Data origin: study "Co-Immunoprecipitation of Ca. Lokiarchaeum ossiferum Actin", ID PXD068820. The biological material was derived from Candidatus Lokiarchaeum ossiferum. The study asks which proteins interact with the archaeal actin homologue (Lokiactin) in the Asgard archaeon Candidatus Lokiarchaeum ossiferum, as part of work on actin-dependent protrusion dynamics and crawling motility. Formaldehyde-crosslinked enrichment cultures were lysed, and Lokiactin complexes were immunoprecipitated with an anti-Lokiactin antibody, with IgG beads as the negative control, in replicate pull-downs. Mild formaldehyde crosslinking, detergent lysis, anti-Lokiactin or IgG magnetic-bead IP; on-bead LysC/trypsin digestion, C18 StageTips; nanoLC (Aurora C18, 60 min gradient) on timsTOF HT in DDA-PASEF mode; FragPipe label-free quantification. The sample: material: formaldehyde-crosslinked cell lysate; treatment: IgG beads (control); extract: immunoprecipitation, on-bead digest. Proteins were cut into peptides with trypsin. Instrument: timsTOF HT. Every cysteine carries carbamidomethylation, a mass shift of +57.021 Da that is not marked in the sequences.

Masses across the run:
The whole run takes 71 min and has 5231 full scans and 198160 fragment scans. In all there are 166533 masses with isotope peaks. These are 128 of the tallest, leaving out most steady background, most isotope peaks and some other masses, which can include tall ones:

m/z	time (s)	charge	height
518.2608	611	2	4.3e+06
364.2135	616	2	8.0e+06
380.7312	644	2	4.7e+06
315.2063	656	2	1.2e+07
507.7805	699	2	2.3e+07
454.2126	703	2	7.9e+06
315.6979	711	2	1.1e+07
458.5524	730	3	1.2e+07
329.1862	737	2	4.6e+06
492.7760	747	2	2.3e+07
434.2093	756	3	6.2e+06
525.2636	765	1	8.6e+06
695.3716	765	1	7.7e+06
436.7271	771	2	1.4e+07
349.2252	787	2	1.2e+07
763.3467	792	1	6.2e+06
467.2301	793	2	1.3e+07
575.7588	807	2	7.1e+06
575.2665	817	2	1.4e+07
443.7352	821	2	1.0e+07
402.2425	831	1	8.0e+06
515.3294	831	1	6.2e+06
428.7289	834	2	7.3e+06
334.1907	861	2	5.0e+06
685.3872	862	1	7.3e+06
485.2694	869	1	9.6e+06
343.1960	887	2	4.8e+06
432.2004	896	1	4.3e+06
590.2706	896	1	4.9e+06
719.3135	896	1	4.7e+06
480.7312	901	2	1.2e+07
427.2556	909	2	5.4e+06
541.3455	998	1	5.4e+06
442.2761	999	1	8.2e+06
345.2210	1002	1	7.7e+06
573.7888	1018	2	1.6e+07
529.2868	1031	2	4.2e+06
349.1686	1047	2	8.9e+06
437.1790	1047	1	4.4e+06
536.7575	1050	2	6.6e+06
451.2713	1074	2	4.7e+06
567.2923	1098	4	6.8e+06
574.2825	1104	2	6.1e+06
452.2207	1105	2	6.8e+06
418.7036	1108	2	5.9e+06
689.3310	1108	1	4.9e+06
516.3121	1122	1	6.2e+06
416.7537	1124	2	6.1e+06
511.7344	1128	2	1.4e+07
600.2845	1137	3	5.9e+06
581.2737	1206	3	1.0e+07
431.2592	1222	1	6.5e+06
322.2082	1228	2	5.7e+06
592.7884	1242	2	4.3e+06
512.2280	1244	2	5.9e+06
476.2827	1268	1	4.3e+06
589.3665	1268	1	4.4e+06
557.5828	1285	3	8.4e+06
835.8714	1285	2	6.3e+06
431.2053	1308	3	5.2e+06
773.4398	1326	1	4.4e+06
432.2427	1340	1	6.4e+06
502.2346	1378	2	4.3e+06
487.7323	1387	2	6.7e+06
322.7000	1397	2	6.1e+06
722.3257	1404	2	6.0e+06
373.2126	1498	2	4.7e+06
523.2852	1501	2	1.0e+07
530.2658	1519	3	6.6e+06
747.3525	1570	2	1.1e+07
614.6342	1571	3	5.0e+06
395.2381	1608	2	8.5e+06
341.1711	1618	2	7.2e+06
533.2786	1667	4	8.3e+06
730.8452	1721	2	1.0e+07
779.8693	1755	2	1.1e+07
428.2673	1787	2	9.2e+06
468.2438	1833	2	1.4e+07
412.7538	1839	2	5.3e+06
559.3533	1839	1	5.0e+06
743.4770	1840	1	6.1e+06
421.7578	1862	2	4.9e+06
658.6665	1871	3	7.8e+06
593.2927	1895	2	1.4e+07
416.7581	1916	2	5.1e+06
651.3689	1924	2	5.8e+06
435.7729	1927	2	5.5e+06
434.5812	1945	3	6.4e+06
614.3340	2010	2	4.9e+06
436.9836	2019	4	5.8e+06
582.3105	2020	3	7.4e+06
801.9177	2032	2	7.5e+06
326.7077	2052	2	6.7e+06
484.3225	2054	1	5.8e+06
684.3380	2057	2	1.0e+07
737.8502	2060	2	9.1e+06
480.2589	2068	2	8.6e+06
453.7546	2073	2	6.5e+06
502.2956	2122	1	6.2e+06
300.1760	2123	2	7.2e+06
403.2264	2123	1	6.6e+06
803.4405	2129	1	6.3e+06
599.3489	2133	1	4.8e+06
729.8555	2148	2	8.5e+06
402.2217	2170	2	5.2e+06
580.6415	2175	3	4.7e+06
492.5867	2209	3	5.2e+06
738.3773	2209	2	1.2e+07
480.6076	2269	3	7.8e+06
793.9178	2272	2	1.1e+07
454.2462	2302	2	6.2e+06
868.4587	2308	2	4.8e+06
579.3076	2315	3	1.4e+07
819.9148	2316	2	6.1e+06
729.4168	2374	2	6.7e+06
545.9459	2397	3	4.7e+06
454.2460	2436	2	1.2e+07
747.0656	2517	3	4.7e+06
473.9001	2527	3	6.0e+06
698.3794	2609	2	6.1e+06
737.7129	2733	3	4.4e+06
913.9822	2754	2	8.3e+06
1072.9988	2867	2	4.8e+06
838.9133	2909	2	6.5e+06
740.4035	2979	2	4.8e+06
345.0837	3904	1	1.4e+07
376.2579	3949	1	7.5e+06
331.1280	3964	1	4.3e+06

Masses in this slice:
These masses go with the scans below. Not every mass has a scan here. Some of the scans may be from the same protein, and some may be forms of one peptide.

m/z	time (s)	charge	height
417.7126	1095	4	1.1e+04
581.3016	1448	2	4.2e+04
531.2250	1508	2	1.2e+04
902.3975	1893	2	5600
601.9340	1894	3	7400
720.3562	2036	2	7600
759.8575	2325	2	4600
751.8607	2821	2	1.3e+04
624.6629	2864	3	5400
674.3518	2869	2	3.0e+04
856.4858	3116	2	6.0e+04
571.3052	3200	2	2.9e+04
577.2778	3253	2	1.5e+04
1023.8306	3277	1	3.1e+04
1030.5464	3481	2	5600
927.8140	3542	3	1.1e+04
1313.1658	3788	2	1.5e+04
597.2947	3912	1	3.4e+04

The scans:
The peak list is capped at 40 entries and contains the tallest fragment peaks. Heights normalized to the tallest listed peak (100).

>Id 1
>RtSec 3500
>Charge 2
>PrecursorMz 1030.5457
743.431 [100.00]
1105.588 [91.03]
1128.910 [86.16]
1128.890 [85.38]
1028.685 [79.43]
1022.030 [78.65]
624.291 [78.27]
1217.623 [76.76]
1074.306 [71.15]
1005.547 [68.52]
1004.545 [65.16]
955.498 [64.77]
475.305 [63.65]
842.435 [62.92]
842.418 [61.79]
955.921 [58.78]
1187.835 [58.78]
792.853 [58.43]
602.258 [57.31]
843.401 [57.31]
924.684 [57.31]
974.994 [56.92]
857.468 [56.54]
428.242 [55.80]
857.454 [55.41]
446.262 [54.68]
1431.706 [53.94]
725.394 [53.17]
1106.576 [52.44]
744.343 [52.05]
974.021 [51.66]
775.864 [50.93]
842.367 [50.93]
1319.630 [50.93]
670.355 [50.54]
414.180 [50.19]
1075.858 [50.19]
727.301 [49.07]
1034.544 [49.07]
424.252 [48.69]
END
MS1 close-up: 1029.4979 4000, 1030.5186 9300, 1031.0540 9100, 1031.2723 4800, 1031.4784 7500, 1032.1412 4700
Labelled peaks:
- 446.262: y4
- 743.431: y7
- 857.468: y8
- 1004.545: y9
- 1105.588: y10
- 842.418: b8
- 955.498: b9
- 1022.030: p-NH3++
- 1005.547: y9 13C
Match: LPSAMDQVLTFNPTVEVAK (good, 90%)

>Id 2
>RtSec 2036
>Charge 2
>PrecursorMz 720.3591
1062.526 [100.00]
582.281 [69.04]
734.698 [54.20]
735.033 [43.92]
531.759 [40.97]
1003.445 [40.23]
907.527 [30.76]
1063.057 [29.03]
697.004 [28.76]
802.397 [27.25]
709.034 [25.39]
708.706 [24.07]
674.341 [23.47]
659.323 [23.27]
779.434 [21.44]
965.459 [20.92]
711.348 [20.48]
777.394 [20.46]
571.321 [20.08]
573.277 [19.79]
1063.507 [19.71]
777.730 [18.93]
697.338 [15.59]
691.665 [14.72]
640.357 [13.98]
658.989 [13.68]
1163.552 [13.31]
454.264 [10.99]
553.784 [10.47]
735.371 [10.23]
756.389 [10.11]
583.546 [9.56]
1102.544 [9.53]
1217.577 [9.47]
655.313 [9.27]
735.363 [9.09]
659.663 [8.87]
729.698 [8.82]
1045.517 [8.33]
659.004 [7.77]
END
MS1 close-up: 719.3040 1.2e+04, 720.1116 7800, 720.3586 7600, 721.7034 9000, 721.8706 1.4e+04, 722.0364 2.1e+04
Labelled peaks:
- 674.341: y6
- 802.397: y8
- 965.459: y9
- 1062.526: y10
- 531.759: y10++
- 1163.552: y11
- 582.281: y11++
- 573.277: y11-H2O++
- 655.313: y12-NH3++
- 711.348: p-H2O++
Match: IYTPYGAPSDEVK (good, 90%)

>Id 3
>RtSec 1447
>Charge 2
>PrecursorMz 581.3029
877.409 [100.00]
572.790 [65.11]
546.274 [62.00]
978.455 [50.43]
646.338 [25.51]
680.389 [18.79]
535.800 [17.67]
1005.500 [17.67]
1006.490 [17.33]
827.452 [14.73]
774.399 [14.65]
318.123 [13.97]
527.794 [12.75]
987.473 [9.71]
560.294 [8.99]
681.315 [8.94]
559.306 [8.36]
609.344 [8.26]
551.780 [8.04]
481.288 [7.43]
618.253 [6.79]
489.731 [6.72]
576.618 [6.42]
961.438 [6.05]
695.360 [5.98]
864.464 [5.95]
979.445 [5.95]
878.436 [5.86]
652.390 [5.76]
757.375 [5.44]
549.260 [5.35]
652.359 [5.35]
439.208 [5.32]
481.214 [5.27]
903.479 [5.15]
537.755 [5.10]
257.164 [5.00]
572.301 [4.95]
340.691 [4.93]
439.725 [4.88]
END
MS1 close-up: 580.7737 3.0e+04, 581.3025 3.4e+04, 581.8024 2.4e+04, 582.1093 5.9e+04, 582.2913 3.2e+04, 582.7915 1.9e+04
Labelled peaks:
- 681.315: y5
- 1005.500: y9
- 481.288: b5
- 609.344: b6
- 680.389: b7
- 340.691: b7++
- 827.452: b8
- 987.473: b9
- 318.123: y2-NH3
- 652.390: a7
- 572.301: p-H2O++
- 572.790: p-NH3++
Match: RGAPVQAFCR (firm, 99%)

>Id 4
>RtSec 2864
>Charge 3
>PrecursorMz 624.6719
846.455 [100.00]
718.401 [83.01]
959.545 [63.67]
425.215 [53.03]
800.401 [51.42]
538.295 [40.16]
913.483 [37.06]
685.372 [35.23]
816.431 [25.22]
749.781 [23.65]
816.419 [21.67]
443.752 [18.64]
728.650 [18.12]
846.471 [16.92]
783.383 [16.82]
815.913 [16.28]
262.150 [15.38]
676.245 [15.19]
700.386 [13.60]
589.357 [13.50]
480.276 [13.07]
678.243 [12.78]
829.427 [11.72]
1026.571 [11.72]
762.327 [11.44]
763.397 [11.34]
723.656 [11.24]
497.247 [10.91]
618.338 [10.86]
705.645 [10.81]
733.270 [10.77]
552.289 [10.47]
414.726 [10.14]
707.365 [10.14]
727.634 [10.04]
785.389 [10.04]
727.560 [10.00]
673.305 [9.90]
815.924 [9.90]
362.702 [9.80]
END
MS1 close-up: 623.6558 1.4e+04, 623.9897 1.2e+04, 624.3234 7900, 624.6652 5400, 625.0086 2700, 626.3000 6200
Labelled peaks:
- 589.357: y5
- 718.401: y6
- 846.455: y7
- 959.545: y8
- 480.276: y8++
- 815.924: y14++
- 800.401: b7
- 913.483: b8
- 1026.571: b9
- 763.397: b13++
- 700.386: y6-H2O
- 829.427: y7-NH3
- 414.726: y7-H2O++
Match: LKPMDQSLLQEELLSK (good, 90%)

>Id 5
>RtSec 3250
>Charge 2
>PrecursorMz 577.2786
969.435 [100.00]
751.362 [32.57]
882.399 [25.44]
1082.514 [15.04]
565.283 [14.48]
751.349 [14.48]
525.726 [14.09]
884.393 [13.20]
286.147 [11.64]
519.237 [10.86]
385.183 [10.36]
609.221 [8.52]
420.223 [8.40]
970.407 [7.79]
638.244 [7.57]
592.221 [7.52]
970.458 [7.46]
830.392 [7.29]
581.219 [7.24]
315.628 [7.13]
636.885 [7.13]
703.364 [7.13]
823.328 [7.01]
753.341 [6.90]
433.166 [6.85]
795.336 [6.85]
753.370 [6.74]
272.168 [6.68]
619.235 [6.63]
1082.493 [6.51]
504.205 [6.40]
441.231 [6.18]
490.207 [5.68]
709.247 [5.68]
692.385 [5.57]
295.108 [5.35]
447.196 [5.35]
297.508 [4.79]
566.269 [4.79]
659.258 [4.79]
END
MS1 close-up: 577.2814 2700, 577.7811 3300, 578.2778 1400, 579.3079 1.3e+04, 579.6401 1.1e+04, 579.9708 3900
Labelled peaks:
- 565.283: y4
- 751.362: y5
- 969.435: y7
- 1082.514: y8
Match: ALAM[Oxidation]WMTWK (fair, 75%)

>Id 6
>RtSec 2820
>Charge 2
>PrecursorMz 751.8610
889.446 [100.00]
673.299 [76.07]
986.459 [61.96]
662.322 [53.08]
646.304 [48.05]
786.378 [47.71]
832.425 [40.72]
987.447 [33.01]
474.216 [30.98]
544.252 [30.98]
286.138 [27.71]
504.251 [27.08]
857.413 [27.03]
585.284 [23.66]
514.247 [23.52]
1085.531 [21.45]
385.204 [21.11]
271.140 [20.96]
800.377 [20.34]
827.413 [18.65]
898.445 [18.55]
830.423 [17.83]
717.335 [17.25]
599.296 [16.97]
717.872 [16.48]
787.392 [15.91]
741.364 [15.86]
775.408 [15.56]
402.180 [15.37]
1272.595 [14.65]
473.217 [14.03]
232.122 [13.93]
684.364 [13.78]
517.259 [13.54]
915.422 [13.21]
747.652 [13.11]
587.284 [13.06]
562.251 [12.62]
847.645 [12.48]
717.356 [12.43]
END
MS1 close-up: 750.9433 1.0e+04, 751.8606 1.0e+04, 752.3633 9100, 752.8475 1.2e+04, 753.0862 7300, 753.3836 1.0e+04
Labelled peaks:
- 517.259: y5
- 646.304: y6
- 717.335: y7
- 830.423: y8
- 271.140: b3
- 402.180: b4
- 473.217: b5
- 544.252: b6
- 673.299: b7
- 786.378: b8
- 857.413: b9
- 986.459: b10
- 1085.531: b11
- 286.138: int. EVG
Match: AAQMAAELAEVGEVN (firm, 99%)

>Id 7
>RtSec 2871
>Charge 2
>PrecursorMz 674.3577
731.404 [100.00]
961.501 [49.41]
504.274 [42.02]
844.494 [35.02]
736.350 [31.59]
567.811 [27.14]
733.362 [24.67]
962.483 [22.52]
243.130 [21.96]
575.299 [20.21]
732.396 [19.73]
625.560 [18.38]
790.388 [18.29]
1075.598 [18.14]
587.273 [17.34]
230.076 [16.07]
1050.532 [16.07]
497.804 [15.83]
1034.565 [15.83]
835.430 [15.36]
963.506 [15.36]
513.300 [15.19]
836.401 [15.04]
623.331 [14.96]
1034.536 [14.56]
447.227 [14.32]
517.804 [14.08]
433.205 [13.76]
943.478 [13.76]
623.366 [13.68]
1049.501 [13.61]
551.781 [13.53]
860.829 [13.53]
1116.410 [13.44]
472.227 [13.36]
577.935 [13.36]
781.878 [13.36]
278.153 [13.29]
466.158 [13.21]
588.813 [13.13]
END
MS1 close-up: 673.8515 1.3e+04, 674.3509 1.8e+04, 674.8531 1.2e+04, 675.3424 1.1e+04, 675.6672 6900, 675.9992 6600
Labelled peaks:
- 736.350: y6
- 835.430: y7
- 1049.501: y9
- 513.300: b5
Match: GKLDVVEELMSK (good, 90%)

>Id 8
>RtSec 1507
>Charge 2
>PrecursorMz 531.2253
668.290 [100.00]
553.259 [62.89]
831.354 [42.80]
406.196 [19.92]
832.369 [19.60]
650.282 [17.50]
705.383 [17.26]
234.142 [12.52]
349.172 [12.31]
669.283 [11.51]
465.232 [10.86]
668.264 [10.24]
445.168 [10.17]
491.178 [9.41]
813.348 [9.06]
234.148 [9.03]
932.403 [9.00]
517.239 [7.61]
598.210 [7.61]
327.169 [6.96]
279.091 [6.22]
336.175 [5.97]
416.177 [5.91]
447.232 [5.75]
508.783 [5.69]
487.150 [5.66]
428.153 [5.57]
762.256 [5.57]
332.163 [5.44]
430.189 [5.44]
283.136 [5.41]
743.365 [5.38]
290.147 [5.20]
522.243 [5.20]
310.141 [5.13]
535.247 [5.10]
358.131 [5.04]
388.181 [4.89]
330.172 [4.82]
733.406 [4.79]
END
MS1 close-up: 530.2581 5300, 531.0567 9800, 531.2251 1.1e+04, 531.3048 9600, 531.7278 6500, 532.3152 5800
Labelled peaks:
- 234.142: y2
- 349.172: y3
- 406.196: y4
- 553.259: y5
- 668.290: y6
- 831.354: y7
- 416.177: y7++
- 932.403: y8
- 388.181: y4-H2O
- 535.247: y5-H2O
- 650.282: y6-H2O
- 813.348: y7-H2O
- 491.178: b4-H2O
Match: ETYDFGDSK (firm, 99%)

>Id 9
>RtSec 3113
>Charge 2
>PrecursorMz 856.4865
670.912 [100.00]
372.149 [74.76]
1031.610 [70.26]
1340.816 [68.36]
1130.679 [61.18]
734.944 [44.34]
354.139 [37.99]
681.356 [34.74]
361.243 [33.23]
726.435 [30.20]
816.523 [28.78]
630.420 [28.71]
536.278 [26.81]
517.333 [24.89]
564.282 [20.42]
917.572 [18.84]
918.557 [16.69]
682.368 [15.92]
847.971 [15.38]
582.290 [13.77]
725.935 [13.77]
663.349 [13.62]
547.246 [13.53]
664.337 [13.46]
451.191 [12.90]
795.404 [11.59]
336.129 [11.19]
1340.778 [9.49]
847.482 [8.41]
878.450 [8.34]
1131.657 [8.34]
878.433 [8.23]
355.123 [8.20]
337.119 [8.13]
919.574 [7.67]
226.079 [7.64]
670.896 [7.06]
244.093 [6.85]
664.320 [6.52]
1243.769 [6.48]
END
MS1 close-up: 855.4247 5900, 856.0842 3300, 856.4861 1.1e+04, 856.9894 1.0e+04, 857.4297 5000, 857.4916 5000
Labelled peaks:
- 361.243: y3
- 517.333: y5
- 630.420: y6
- 816.523: y8
- 917.572: y9
- 1031.610: y10
- 1130.679: y11
- 1243.769: y12
- 1340.816: y13
- 670.912: y13++
- 734.944: y14++
- 244.093: b2
- 372.149: b3
- 582.290: b5
- 681.356: b6
- 795.404: b7
- 725.935: y14-H2O++
- 726.435: y14-NH3++
- 226.079: b2-H2O
- 354.139: b3-H2O
- 355.123: b3-NH3
- 451.191: b4-H2O
- 564.282: b5-H2O
- 663.349: b6-H2O
- 664.337: b6-NH3
- 878.433: b8-H2O
- 847.482: p-H2O++
- 847.971: p-NH3++
Match: ENQPIVNTSVLGVITK (firm, 99%)

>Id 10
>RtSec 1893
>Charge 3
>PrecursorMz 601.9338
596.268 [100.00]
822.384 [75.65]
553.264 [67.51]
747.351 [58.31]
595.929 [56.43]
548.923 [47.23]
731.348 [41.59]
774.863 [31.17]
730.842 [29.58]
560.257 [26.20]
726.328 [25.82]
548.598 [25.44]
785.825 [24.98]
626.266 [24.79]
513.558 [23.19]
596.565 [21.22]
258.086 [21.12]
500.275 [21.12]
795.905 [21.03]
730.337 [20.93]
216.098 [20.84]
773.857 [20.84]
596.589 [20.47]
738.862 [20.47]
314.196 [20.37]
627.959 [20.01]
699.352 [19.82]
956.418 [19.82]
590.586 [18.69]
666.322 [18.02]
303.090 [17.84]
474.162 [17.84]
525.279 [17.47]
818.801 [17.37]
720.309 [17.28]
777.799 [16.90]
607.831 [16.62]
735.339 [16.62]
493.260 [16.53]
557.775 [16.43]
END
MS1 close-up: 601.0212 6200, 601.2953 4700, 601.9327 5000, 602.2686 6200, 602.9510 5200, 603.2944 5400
Labelled peaks:
- 553.264: y5
- 730.337: y12++
- 773.857: y13++
- 822.384: y14++
- 258.086: b2
- 474.162: b4
- 626.266: b10++
- 785.825: b13++
- 726.328: b6-NH3
- 956.418: b8-NH3
- 595.929: p-H2O+++
- 596.268: p-NH3+++
- 730.842: y12++ 13C
- 731.348: y12++ 13C2
Match: CPSEIRETYDFGDSK (good, 90%)

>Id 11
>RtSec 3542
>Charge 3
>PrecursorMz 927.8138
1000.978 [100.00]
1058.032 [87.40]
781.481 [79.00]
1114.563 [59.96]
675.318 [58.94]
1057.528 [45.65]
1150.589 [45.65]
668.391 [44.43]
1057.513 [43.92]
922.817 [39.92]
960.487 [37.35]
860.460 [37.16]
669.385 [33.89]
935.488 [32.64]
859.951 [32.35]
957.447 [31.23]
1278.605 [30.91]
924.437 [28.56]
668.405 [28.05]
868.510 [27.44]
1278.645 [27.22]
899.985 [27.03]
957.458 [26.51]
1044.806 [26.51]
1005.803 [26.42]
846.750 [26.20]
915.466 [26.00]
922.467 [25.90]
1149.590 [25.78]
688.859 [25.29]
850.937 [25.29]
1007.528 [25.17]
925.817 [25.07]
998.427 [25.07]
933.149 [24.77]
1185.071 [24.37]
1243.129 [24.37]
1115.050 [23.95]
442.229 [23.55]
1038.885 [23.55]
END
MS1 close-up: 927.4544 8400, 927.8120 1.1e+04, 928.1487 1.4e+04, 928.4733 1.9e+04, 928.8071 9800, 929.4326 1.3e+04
Labelled peaks:
- 957.458: y17++
- 1000.978: y18++
- 1057.513: y19++
- 1149.590: y21++
- 668.391: b7
- 781.481: b8
- 868.510: b9
Match: ILADAAILSGNYPEVSAFPSFGTERR (tentative, 60%)

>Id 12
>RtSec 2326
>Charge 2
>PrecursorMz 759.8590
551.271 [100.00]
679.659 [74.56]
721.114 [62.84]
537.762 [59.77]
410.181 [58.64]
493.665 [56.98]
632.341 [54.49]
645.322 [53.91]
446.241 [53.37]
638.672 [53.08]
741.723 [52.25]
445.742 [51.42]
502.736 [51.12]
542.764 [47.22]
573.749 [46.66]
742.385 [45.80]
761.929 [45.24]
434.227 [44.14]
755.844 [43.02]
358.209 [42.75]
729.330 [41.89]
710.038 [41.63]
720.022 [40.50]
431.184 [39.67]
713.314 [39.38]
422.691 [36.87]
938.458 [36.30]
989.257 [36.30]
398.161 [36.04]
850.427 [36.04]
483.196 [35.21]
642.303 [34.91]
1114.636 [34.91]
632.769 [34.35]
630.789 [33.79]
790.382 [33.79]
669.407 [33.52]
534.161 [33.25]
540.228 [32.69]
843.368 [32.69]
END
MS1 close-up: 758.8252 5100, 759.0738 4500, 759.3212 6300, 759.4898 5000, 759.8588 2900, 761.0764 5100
Labelled peaks:
- 938.458: b10-CH4SO
Match: AAQM[Oxidation]AAELAEVGEVN (tentative, 60%)

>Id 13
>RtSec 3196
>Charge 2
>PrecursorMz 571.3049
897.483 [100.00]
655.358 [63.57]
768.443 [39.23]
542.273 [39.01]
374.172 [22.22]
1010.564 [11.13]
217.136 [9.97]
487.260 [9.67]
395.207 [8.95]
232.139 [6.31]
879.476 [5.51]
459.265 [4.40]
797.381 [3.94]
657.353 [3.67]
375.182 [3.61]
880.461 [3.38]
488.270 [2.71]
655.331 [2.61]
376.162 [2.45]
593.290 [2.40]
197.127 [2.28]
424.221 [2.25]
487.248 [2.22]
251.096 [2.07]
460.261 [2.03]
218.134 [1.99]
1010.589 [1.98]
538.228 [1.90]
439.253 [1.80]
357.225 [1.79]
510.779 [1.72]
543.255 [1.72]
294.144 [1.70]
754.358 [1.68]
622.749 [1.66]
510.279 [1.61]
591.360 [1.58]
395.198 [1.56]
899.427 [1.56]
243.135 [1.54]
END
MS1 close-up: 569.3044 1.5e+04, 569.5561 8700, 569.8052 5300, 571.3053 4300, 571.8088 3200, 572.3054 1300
Labelled peaks:
- 232.139: y2
- 395.207: y3
- 542.273: y4
- 655.358: y5
- 768.443: y6
- 897.483: y7
- 1010.564: y8
- 374.172: b3
- 487.260: b4
- 879.476: y7-H2O
- 880.461: y7-NH3
- 217.136: a2
- 459.265: a4
- 243.135: int. IE
- 424.221: int. IFY
Match: MIEIIFYGR (firm, 99%)

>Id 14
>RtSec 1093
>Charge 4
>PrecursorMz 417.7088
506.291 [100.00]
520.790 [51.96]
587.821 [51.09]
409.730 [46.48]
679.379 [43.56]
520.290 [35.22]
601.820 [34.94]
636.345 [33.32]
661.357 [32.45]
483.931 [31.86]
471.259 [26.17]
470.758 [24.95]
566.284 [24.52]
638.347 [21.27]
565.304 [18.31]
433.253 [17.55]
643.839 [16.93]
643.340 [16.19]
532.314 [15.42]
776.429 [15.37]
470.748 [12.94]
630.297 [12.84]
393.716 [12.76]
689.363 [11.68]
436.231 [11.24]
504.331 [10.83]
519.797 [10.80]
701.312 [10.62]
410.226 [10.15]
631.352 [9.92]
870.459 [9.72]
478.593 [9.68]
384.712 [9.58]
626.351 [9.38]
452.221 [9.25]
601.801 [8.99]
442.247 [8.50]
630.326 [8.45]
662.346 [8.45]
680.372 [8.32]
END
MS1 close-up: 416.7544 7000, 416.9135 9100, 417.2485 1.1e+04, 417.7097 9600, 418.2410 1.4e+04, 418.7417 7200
Labelled peaks:
- 452.221: y3
- 565.304: y4
- 636.345: y5
- 870.459: y7
- 701.312: b7
Match: HGPGHSQPPHALNYR (good, 90%)

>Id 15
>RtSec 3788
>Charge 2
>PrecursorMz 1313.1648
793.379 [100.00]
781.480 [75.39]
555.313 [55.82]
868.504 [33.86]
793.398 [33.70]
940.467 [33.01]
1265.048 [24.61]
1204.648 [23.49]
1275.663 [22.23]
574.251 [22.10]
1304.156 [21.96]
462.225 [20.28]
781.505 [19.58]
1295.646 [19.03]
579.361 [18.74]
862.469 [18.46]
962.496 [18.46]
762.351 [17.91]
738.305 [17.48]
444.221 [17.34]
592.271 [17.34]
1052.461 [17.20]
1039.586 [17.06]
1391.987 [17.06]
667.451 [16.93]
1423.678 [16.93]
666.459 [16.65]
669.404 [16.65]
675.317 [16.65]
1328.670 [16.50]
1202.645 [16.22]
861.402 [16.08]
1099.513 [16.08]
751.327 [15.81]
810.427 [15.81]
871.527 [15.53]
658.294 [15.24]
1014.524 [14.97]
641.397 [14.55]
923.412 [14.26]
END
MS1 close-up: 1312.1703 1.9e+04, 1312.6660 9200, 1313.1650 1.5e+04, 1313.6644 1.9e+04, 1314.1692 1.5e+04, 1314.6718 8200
Labelled peaks:
- 462.225: y4
- 793.379: y7
- 940.467: y8
- 1423.678: y13
- 555.313: b6
- 781.480: b8
- 868.504: b9
- 1039.586: b11
- 1202.645: b12
- 444.221: y4-H2O
- 592.271: y5-NH3
- 923.412: y8-NH3
- 1304.156: p-H2O++
Match: ILADAAILSGNYPEVSAFPSFGTER (good, 90%)

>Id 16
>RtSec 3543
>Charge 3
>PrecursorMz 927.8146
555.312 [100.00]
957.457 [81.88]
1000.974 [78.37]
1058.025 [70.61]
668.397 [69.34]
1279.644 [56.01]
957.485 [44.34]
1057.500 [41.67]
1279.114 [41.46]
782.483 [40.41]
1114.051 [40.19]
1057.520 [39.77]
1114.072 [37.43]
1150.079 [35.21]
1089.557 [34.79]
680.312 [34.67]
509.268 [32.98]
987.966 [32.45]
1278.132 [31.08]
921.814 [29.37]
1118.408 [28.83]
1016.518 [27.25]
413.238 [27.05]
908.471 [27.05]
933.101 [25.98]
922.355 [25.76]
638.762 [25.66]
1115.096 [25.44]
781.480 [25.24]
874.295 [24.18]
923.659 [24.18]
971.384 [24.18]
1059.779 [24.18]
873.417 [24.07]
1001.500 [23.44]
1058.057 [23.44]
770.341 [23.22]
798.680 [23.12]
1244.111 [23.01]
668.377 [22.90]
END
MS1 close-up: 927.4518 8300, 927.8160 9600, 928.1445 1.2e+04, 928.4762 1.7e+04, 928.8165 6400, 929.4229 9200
Labelled peaks:
- 957.457: y17++
- 1000.974: y18++
- 1057.520: y19++
- 1114.051: y20++
- 1278.132: y24++
- 413.238: b4
- 555.312: b6
- 668.397: b7
- 781.480: b8
- 921.814: p-H2O+++
- 1058.025: y19++ 13C
Match: ILADAAILSGNYPEVSAFPSFGTERR (tentative, 60%)

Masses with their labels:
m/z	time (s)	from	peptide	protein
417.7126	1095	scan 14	HGPGHSQPPHALNYR	mtnP
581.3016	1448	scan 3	RGAPVQAFCR	pyruvate synthase (A0ABY6HTW7)
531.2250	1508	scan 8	ETYDFGDSK	pyruvate synthase (A0ABY6HTW7)
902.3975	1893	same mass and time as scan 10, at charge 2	CPSEIRETYDFGDSK	pyruvate synthase (A0ABY6HTW7)
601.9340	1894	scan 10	CPSEIRETYDFGDSK	pyruvate synthase (A0ABY6HTW7)
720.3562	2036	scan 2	IYTPYGAPSDEVK	mtnP
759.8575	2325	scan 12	AAQM[Oxidation]AAELAEVGEVN (uncertain)	pyruvate synthase (A0ABY6HTW7), if the peptide is right
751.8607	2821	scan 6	AAQMAAELAEVGEVN	pyruvate synthase (A0ABY6HTW7)
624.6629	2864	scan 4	LKPMDQSLLQEELLSK	Uncharacterized protein (A0ABY6HWK5)
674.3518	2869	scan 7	GKLDVVEELMSK	Uncharacterized protein (A0ABY6HWK5)
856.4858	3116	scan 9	ENQPIVNTSVLGVITK	pyruvate synthase (A0ABY6HTW7)
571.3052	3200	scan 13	MIEIIFYGR	pyruvate synthase (A0ABY6HTW7)
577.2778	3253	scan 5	ALAM[Oxidation]WMTWK (uncertain)	-
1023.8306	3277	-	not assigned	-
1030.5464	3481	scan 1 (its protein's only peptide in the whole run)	LPSAMDQVLTFNPTVEVAK	RmlD-like substrate binding domain-containing protein (A0ABY6HWZ3) (rests on one peptide)
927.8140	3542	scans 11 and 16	ILADAAILSGNYPEVSAFPSFGTERR (uncertain)	pyruvate synthase (A0ABY6HTW7), if the peptide is right
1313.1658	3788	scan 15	ILADAAILSGNYPEVSAFPSFGTER	pyruvate synthase (A0ABY6HTW7)
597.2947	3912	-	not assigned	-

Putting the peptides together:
- Scans 2 and 14: 2 peptides of S-methyl-5'-thioadenosine phosphorylase (mtnP, A0ABY6HSH6). These scans cover residues 30-42 and 57-71 of its 287 residues.
- Scans 3, 6, 8, 9, 10, 13 and 15: 7 peptides of pyruvate synthase (NEF87_002291, A0ABY6HTW7). These scans cover residues 1-9, 20-54, 101-115, 136-151 and 181-195 of its 195 residues. Scans 11, 12 and 16 may belong here too.
- Scans 4 and 7: 2 peptides of Uncharacterized protein (NEF87_004051, A0ABY6HWK5). These scans cover residues 251-266 and 431-442 of its 488 residues.